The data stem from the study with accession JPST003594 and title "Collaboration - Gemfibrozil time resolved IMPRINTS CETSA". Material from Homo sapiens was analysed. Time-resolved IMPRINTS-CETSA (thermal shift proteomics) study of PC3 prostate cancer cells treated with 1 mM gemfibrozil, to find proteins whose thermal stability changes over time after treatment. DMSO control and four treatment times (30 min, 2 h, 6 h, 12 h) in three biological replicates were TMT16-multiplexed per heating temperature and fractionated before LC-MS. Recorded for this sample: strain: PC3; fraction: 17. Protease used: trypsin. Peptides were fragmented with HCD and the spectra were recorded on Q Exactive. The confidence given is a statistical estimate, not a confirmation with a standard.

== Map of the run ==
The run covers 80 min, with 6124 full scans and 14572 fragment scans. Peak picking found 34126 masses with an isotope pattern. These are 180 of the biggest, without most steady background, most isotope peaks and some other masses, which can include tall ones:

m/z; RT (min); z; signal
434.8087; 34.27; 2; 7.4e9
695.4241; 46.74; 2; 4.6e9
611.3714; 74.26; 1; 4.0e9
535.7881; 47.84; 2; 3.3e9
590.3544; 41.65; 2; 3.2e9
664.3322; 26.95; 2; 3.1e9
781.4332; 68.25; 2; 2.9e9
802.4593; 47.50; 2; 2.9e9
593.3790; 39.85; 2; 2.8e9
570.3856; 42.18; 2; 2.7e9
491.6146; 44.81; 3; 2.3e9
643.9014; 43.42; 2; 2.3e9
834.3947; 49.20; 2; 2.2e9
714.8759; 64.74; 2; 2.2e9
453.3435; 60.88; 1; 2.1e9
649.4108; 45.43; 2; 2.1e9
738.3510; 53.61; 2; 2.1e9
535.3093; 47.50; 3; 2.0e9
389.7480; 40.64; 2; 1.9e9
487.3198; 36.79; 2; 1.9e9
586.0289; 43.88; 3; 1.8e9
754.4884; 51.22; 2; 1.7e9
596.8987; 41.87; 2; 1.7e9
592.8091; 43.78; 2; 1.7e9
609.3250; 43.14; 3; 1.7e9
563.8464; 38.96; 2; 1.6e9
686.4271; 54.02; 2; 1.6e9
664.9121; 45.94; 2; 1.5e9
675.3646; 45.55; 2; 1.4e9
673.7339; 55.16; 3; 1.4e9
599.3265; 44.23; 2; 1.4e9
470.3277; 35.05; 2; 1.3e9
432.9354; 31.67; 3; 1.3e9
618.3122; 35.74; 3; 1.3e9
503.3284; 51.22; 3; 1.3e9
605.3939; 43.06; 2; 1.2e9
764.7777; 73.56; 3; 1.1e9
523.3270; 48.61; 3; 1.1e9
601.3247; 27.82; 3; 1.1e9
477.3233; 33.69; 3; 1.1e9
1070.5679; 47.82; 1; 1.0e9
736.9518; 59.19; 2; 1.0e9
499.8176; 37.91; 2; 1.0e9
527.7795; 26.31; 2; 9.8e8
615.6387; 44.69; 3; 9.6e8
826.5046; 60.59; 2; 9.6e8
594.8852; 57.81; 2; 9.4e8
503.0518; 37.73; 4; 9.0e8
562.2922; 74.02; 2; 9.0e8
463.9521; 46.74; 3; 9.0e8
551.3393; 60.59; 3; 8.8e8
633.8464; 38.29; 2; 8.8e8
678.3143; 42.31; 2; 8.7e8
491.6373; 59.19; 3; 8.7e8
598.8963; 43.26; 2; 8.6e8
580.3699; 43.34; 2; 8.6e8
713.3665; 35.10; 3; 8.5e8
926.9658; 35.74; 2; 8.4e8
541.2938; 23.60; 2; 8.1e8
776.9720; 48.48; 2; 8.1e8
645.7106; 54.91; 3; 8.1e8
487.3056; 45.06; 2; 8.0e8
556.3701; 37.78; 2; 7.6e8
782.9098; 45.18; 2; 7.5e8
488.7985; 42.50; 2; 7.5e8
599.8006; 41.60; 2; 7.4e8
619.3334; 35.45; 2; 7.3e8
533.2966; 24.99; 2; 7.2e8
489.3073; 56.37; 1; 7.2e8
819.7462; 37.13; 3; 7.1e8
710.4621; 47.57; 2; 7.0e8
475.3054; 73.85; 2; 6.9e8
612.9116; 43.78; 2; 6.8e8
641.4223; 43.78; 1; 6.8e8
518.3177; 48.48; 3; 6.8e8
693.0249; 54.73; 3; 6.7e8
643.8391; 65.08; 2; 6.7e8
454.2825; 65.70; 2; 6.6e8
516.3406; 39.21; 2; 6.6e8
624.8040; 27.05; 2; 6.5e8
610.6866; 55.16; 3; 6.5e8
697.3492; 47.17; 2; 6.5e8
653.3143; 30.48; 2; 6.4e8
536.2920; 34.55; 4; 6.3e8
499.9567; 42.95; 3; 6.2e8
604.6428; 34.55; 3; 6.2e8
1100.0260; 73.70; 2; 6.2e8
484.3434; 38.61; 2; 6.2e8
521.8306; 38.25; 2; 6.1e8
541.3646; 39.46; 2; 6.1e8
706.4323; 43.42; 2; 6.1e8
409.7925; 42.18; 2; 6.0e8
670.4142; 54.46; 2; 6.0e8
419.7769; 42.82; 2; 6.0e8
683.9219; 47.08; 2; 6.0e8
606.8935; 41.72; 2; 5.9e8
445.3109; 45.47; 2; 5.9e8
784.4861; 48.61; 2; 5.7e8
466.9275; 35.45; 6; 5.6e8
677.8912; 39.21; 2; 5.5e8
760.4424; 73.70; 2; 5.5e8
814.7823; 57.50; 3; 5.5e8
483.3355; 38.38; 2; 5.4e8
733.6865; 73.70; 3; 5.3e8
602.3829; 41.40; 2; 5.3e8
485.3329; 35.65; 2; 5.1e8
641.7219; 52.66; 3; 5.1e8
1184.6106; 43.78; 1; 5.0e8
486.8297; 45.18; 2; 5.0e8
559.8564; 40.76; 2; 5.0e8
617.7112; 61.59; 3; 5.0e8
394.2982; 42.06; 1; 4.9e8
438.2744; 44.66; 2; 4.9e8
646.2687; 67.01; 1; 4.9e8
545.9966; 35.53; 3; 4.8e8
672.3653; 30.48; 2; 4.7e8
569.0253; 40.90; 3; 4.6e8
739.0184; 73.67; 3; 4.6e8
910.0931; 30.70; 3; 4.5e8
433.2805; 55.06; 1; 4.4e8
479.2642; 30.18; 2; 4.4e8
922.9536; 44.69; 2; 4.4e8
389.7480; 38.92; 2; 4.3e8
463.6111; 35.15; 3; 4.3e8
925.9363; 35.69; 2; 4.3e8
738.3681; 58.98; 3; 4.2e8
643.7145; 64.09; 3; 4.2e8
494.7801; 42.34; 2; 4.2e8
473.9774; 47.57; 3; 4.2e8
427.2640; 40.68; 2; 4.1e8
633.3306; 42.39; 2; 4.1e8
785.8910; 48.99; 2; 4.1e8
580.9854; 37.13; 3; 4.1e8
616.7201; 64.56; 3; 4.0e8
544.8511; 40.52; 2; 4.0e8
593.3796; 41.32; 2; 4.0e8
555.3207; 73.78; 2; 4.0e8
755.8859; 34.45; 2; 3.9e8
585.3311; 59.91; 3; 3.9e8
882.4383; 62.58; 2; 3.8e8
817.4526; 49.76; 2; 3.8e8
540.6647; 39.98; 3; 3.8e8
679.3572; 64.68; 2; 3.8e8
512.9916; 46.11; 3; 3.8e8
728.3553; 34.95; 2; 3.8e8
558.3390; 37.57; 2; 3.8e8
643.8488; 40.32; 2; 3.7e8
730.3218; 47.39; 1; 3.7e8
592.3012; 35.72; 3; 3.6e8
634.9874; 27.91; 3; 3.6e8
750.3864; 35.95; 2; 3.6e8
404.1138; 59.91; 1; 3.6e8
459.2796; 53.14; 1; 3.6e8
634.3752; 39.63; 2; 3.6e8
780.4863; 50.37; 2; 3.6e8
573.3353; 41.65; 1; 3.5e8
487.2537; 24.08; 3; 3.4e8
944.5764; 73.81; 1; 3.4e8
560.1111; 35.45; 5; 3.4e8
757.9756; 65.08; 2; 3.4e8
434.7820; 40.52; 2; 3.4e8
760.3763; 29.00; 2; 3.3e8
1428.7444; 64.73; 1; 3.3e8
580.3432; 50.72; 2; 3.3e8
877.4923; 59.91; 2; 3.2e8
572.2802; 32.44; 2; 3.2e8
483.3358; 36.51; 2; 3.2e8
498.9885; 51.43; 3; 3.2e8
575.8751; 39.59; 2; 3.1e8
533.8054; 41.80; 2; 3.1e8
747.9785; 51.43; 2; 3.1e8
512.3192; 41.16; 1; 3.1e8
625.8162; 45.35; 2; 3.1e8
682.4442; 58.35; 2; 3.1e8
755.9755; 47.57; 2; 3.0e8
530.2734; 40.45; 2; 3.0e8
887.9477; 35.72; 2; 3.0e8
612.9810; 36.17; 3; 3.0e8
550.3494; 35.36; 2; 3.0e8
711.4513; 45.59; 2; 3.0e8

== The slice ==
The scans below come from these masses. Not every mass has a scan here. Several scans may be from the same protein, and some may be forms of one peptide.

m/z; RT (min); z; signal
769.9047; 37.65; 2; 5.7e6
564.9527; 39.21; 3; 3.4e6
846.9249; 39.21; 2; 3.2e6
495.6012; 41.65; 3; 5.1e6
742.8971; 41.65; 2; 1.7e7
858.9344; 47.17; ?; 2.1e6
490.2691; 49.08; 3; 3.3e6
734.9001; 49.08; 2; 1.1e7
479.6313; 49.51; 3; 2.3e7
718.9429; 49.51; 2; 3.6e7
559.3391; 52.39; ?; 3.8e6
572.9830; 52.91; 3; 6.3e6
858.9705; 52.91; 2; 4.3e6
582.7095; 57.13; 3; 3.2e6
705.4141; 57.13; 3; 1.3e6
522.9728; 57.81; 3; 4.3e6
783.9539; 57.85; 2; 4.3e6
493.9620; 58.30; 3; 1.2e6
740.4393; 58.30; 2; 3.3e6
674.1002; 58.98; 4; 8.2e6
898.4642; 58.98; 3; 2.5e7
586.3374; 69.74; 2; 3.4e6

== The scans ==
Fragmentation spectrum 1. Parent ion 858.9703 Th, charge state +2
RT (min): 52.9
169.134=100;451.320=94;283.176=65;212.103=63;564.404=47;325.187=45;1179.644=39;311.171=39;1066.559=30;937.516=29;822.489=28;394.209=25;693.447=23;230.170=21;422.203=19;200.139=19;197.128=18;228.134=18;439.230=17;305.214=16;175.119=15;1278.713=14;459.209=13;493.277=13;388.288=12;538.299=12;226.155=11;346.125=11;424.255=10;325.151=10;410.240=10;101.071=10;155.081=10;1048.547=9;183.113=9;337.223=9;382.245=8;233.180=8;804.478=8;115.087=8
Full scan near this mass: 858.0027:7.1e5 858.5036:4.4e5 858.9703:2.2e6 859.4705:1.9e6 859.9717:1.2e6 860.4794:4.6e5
Best hit: GGPVQVLEDEELK[+304.2071] - near certain, 99%
What each peak is: 169.134 PV-CO internal, 451.320 y1, 283.176 a4, 212.103 b3, 564.404 y2, 325.187 PVQ internal, 1179.644 y7, 311.171 b4, 1066.559 y6, 937.516 y5, 822.489 y4, 693.447 y3, 422.203 b5-NH3, 200.139 VQ-CO internal, 197.128 PV internal, 228.134 VQ internal, 439.230 b5, 305.214 tag ion, 1278.713 y8, 538.299 b6, 424.255 PVQV internal, 101.071 Imm-Q, 155.081 GP internal, 1048.547 y6-H2O, 804.478 y4-H2O

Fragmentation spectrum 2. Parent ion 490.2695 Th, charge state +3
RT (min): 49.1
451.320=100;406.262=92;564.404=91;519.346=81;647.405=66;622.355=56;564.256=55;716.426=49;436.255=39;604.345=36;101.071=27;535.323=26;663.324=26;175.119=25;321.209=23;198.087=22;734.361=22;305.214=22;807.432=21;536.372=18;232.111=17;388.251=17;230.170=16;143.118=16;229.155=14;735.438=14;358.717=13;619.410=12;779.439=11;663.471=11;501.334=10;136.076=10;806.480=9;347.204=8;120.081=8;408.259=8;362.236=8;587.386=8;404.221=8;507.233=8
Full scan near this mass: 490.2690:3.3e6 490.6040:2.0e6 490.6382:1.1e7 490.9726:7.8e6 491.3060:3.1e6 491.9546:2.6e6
Best hit: [+304.2071]-MVSIAVGC[+57.0215]ATR - near certain, 99%
What each peak is: 622.355 b3, 564.256 y5, 436.255 b1, 604.345 b3-H2O, 535.323 b2, 663.324 y6, 175.119 y1, 734.361 y7, 305.214 tag ion, 735.438 b4, 806.480 b5, 347.204 y3, 408.259 a1, 507.233 y4

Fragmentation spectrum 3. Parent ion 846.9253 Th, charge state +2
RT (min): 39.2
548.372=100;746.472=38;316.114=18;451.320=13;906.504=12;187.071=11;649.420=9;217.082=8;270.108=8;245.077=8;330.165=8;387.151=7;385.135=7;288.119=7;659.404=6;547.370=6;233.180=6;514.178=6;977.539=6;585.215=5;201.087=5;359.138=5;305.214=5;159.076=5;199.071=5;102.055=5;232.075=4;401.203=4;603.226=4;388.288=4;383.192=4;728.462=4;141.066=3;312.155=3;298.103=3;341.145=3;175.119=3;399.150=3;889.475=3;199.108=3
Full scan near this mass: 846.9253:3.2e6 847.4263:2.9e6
Best hit: ADEASELAC[+57.0215]PTPK[+304.2071] - near certain, 99%
What each peak is: 548.372 y2, 746.472 y4, 316.114 b3, 451.320 y1, 906.504 y5, 187.071 b2, 649.420 y3, 217.082 SE internal, 245.077 DE internal, 330.165 SEL internal, 387.151 b4, 288.119 a3, 977.539 y6, 585.215 b6-H2O, 201.087 EA internal, 359.138 C[+57.0215]PT internal, 305.214 tag ion, 159.076 a2, 199.071 SE-H2O internal, 102.055 Imm-E, 232.075 AC[+57.0215] internal, 401.203 ASEL internal, 603.226 b6, 728.462 y4-H2O, 312.155 SEL-H2O internal, 298.103 b3-H2O, 889.475 y5-NH3, 199.108 PT internal

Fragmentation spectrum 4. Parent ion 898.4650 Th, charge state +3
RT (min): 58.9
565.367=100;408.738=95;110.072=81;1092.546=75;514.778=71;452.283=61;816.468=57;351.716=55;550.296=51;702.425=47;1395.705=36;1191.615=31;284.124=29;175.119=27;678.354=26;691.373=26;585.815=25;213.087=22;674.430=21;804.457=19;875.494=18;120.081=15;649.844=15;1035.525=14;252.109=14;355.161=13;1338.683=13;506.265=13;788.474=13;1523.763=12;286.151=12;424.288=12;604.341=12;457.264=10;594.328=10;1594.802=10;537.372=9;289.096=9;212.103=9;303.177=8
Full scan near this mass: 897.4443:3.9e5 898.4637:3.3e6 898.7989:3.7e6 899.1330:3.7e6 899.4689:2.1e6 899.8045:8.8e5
Best hit: [+304.2071]-FLHNPDAAQGFVGC[+57.0215]ALSSTIQR - near certain, 99%
What each peak is: 565.367 b2, 408.738 b4(2+), 110.072 Imm-H, 1092.546 y10, 514.778 b6(2+), 452.283 b1, 816.468 b4, 351.716 b3(2+), 550.296 b7(2+), 702.425 b3, 1395.705 y13, 1191.615 y11, 284.124 PDA internal, 175.119 y1, 678.354 b10(2+), 691.373 y6, 585.815 b8(2+), 213.087 PD internal, 674.430 a3, 804.457 y7, 875.494 y8, 120.081 Imm-F, 649.844 b9(2+), 1035.525 y9, 252.109 HN internal, 355.161 PDAA internal, 1338.683 y12, 506.265 b6-NH3(2+), 788.474 a4, 1523.763 y14, 286.151 y2-NH3, 424.288 a1, 604.341 y5, 457.264 b5(2+), 1594.802 y15, 537.372 a2, 289.096 GC[+57.0215]A internal, 212.103 NP internal, 303.177 y2

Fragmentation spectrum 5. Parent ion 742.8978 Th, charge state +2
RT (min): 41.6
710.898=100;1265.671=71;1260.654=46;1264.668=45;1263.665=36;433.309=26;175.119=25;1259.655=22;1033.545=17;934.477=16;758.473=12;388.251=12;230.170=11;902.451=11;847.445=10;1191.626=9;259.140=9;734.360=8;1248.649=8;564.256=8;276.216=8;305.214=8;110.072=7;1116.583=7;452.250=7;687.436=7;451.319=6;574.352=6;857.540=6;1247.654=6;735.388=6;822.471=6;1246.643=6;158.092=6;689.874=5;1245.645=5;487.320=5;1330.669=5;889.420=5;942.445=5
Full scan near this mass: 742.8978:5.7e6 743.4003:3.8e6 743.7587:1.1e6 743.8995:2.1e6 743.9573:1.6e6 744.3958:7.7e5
Against scan 2, this peptide measures about 15.99 Da heavier. The peaks in common include that scan's y1, y5 and y7. Shifted by that mass: that scan's b1 to 452.250, b5 to 822.471.
Best hit: [+304.2071]-M[+15.9949]VSIAVGC[+57.0215]ATR - near certain, 99%
What each peak is: 710.898 p-CH4SO(2+), 175.119 y1, 1033.545 y10, 934.477 y9, 758.473 b5-CH4SO, 847.445 y8, 1191.626 b9-H2O, 259.140 y2-NH3, 734.360 y7, 564.256 y5, 305.214 tag ion, 452.250 b1, 687.436 b4-CH4SO, 574.352 b3-CH4SO, 857.540 b6-CH4SO, 822.471 b5, 158.092 y1-NH3, 487.320 b2-CH4SO

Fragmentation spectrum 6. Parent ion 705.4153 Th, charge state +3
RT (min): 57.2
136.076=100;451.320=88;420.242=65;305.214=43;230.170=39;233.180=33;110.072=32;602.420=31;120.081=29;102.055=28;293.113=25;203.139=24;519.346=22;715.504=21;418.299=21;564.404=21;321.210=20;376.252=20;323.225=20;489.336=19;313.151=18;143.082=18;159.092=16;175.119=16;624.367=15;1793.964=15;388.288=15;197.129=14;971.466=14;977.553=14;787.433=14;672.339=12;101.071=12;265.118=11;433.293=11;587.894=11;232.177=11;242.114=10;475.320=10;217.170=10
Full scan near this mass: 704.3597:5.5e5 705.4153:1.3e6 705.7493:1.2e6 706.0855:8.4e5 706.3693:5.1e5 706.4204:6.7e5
Best hit: [+304.2071]-N[+0.9840]STFSEIFK[+304.2071]K[+304.2071] - toss-up, 50%
What each peak is: 451.320 y1, 420.242 b1, 305.214 tag ion, 120.081 Imm-F, 102.055 Imm-E, 971.466 b6

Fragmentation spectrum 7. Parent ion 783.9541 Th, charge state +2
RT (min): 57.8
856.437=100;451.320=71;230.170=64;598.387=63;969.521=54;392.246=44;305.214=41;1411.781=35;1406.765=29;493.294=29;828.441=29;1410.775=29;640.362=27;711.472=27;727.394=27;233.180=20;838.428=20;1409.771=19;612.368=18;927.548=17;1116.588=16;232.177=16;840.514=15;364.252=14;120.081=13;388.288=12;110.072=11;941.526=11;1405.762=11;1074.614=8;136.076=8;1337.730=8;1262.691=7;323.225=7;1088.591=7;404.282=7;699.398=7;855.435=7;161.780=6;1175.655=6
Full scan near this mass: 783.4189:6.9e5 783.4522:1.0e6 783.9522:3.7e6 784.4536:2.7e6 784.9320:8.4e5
Best hit: [+304.2071]-STFSEIFK[+304.2071] - near certain, 99%
What each peak is: 856.437 b5, 451.320 y1, 598.387 y2, 969.521 b6, 392.246 b1, 305.214 tag ion, 493.294 b2, 828.441 a5, 640.362 b3, 711.472 y3, 727.394 b4, 838.428 b5-H2O, 612.368 a3, 927.548 y5, 1116.588 b7, 840.514 y4, 364.252 a1, 120.081 Imm-F, 941.526 a6, 1074.614 y6, 1088.591 a7, 699.398 a4, 1175.655 y7

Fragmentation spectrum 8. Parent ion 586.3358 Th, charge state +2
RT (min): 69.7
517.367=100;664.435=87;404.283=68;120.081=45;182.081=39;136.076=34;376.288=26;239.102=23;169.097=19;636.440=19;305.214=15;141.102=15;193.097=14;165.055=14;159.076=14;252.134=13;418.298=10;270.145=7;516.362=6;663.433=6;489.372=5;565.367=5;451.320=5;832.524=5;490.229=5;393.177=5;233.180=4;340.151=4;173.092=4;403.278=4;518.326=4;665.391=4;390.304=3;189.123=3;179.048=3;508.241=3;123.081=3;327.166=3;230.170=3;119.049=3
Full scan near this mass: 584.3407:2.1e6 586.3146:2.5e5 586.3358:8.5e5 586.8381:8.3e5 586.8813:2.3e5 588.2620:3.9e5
Best hit: [+304.2071]-VLFPATGY - near certain, 99%
What each peak is: 517.367 b2, 664.435 b3, 404.283 b1, 120.081 Imm-F, 182.081 y1, 136.076 Imm-Y, 376.288 a1, 239.102 y2, 169.097 PA internal, 636.440 a3, 305.214 tag ion, 141.102 PA-CO internal, 159.076 TG internal, 252.134 PAT-H2O internal, 270.145 PAT internal, 489.372 a2, 832.524 b5, 490.229 y5-H2O, 393.177 y4-H2O, 340.151 y3, 173.092 AT internal, 508.241 y5, 327.166 PATG internal

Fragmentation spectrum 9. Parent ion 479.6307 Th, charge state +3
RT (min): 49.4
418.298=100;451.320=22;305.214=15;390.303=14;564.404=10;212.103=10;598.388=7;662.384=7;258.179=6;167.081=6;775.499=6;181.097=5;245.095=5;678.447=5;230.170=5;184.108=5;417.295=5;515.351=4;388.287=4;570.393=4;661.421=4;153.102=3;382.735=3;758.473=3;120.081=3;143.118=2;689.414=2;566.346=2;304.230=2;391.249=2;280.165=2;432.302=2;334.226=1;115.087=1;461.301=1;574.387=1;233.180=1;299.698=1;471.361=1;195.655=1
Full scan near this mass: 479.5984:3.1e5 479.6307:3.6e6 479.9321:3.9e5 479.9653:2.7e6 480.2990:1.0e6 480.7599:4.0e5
Best hit: [+304.2071]-LPM[+15.9949]PNLK[+304.2071] - near certain, 99%
What each peak is: 418.298 b1, 451.320 y1, 305.214 tag ion, 390.303 a1, 564.404 y2, 212.103 PN internal, 598.388 b3-CH4SO, 662.384 b3, 775.499 y4, 245.095 PM[+15.9949] internal, 678.447 y3, 184.108 PN-CO internal, 515.351 b2, 661.421 y3-NH3, 758.473 y4-NH3

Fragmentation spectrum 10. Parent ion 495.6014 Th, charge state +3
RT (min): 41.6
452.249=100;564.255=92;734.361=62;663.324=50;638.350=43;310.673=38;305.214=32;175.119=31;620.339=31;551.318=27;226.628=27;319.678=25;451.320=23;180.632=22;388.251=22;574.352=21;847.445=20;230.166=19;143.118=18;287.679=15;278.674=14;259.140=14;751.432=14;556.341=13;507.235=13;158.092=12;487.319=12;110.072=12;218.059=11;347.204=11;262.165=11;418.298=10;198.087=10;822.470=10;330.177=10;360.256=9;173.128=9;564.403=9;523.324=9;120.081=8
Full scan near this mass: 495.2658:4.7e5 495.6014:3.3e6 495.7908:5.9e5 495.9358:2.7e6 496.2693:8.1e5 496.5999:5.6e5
Same neutral mass as scan 5, in a different charge state and at about the same time. Shared peaks include scan 5's b1, b5, y1, y5, y7 and y8.
Best hit: [+304.2071]-M[+15.9949]VSIAVGC[+57.0215]ATR - near certain, 99%
What each peak is: 452.249 b1, 564.255 y5, 734.361 y7, 663.324 y6, 638.350 b3, 305.214 tag ion, 175.119 y1, 620.339 b3-H2O, 551.318 b2, 574.352 b3-CH4SO, 847.445 y8, 259.140 y2-NH3, 751.432 b4, 507.235 y4, 158.092 y1-NH3, 487.319 b2-CH4SO, 218.059 GC[+57.0215] internal, 347.204 y3, 822.470 b5, 330.177 y3-NH3, 523.324 a2

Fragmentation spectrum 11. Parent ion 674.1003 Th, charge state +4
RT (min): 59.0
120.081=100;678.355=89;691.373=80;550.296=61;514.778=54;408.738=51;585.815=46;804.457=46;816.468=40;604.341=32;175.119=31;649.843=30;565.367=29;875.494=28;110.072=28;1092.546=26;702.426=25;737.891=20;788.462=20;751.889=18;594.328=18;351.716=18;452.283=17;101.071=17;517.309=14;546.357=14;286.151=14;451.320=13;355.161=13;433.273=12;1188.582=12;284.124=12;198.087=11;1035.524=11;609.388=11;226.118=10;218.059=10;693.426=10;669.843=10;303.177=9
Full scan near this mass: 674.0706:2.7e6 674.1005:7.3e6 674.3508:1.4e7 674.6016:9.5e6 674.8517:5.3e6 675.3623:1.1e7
The same neutral mass as scan 4, in a different charge state and at about the same time. Recurring here: that scan's y1, y2, y5, y6, y7, y8, y9 and y10.
Best hit: [+304.2071]-FLHNPDAAQGFVGC[+57.0215]ALSSTIQR - near certain, 99%
What each peak is: 120.081 Imm-F, 678.355 b10(2+), 691.373 y6, 550.296 b7(2+), 514.778 b6(2+), 408.738 b4(2+), 585.815 b8(2+), 804.457 y7, 816.468 b4, 604.341 y5, 175.119 y1, 649.843 b9(2+), 565.367 b2, 875.494 y8, 110.072 Imm-H, 1092.546 y10, 702.426 b3, 751.889 b11(2+), 351.716 b3(2+), 452.283 b1, 101.071 Imm-Q, 517.309 y4, 286.151 y2-NH3, 355.161 PDAA internal, 284.124 PDA internal, 1035.524 y9, 218.059 GC[+57.0215] internal, 669.843 y12(2+), 303.177 y2

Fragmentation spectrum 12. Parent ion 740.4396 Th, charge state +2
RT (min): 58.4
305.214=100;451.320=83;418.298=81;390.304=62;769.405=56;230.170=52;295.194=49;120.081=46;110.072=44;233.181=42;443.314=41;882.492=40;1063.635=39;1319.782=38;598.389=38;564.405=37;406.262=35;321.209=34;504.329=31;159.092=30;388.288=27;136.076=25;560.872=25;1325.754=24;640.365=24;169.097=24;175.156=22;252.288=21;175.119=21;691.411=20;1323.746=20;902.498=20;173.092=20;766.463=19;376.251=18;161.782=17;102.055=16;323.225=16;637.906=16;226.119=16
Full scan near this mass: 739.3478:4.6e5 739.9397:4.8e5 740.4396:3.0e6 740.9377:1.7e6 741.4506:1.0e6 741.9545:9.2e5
Compared with scan 7, the neutral mass is about 87.03 Da lighter. The peaks in common include scan 7's y1 and y2. Moved by the same mass: scan 7's b2 to 406.262 (b1 here), b4 to 640.365 (b3 here), b5 to 769.405 (b4 here), b6 to 882.492 (b5 here).
Best hit: [+304.2071]-TFSEIFK[+304.2071] - near certain, 98%
What each peak is: 305.214 tag ion, 451.320 y1, 769.405 b4, 120.081 Imm-F, 882.492 b5, 598.389 y2, 406.262 b1, 640.365 b3, 102.055 Imm-E

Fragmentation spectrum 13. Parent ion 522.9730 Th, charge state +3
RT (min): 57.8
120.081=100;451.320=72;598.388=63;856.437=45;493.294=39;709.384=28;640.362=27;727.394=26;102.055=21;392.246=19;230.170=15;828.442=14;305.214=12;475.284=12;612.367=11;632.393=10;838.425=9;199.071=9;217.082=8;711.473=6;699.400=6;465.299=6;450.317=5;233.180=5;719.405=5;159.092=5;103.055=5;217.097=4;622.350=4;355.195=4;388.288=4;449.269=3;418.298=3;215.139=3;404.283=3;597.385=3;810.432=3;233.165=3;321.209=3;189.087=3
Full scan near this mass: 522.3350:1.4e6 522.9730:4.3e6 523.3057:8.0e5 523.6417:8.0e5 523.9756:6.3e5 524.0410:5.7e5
The same neutral mass as scan 7, at another charge and at about the same time. Shared peaks include scan 7's b1, b2, b3, b4, b5, y1, y2 and y3.
Best hit: [+304.2071]-STFSEIFK[+304.2071] - near certain, 99%
What each peak is: 120.081 Imm-F, 451.320 y1, 598.388 y2, 856.437 b5, 493.294 b2, 709.384 b4-H2O, 640.362 b3, 727.394 b4, 102.055 Imm-E, 392.246 b1, 828.442 a5, 305.214 tag ion, 475.284 b2-H2O, 612.367 a3, 838.425 b5-H2O, 199.071 SE-H2O internal, 217.082 SE internal, 711.473 y3, 699.400 a4, 465.299 a2, 622.350 b3-H2O, 189.087 SE-CO internal

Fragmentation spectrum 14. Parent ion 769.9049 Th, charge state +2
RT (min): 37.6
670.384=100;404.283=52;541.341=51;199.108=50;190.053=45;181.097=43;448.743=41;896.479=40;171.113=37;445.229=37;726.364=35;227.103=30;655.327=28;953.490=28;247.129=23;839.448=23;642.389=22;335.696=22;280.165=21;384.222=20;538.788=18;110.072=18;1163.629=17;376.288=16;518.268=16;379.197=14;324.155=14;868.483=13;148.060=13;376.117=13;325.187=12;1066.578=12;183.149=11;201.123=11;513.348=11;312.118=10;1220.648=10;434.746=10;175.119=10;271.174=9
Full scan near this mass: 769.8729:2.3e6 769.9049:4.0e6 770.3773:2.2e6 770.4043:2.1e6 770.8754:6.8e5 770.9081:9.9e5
Best hit: [+304.2071]-VHEPEPTPTVE - near certain, 99%
What each peak is: 670.384 b3, 404.283 b1, 541.341 b2, 199.108 PT internal, 181.097 PT-H2O internal, 448.743 b5(2+), 896.479 b5, 171.113 PT-CO internal, 445.229 y4, 227.103 EP internal, 247.129 y2, 642.389 a3, 538.788 b7-H2O(2+), 110.072 Imm-H, 376.288 a1, 324.155 PEP internal, 868.483 a5, 148.060 y1, 201.123 TV internal, 513.348 a2

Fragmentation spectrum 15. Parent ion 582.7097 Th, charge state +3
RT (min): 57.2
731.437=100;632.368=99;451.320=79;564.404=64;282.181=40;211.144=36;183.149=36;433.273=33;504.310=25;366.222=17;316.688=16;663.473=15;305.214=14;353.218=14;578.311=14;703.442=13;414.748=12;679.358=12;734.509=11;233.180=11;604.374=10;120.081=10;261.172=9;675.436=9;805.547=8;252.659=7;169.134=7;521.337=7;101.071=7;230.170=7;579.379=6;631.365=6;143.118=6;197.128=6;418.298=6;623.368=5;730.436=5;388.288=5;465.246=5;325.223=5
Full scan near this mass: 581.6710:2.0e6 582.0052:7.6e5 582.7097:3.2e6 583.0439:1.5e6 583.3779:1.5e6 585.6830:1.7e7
Best hit: [+304.2071]-QAQVPLAAVIK[+304.2071] - near certain, 99%
What each peak is: 731.437 b4, 632.368 b3, 451.320 y1, 564.404 y2, 282.181 PLA internal, 211.144 PL internal, 183.149 PL-CO internal, 433.273 b1, 504.310 b2, 663.473 y3, 305.214 tag ion, 353.218 PLAA internal, 703.442 a4, 734.509 y4, 604.374 a3, 805.547 y5, 169.134 VP-CO internal, 101.071 Imm-Q, 197.128 VP internal

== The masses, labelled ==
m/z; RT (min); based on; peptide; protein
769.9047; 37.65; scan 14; [+304.2071]-VHEPEPTPTVE; SLC16A2
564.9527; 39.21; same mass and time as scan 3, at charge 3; ADEASELAC[+57.0215]PTPK[+304.2071]; FASN
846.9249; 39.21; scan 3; ADEASELAC[+57.0215]PTPK[+304.2071]; FASN
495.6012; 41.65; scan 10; [+304.2071]-M[+15.9949]VSIAVGC[+57.0215]ATR; TKT
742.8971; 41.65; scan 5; [+304.2071]-M[+15.9949]VSIAVGC[+57.0215]ATR; TKT
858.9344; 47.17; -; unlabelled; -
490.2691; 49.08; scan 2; [+304.2071]-MVSIAVGC[+57.0215]ATR; TKT
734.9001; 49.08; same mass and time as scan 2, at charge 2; [+304.2071]-MVSIAVGC[+57.0215]ATR; TKT
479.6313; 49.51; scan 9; [+304.2071]-LPM[+15.9949]PNLK[+304.2071]; SELENBP1
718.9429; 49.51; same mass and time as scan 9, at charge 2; [+304.2071]-LPM[+15.9949]PNLK[+304.2071]; SELENBP1
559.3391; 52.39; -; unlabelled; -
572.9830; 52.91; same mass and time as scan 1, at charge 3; GGPVQVLEDEELK[+304.2071]; SELENBP1
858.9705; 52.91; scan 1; GGPVQVLEDEELK[+304.2071]; SELENBP1
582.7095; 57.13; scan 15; [+304.2071]-QAQVPLAAVIK[+304.2071]; SEC24C
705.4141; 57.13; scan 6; [+304.2071]-N[+0.9840]STFSEIFK[+304.2071]K[+304.2071] (uncertain); TKT, if the peptide is right
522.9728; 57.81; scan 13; [+304.2071]-STFSEIFK[+304.2071]; TKT
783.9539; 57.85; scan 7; [+304.2071]-STFSEIFK[+304.2071]; TKT
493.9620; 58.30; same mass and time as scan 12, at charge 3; [+304.2071]-TFSEIFK[+304.2071]; TKT
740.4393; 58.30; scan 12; [+304.2071]-TFSEIFK[+304.2071]; TKT
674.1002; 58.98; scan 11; [+304.2071]-FLHNPDAAQGFVGC[+57.0215]ALSSTIQR; SELENBP1
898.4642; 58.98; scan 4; [+304.2071]-FLHNPDAAQGFVGC[+57.0215]ALSSTIQR; SELENBP1
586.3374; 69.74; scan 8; [+304.2071]-VLFPATGY; FASN

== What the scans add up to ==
- Scans 1, 4, 9 and 11: 3 peptides of Methanethiol oxidase (SELENBP1, Q13228). These scans cover residues 63-69, 255-276 and 358-370 of its 472 residues.
- Scans 2, 5, 7, 10, 12 and 13: 3 peptides of Transketolase (TKT, P29401). These scans cover residues 345-352 and 369-379 of its 623 residues. Scan 6 may belong here too.
- Scans 3 and 8: 2 peptides of Fatty acid synthase (FASN, P49327). These scans cover residues 884-891 and 2194-2206 of its 2511 residues.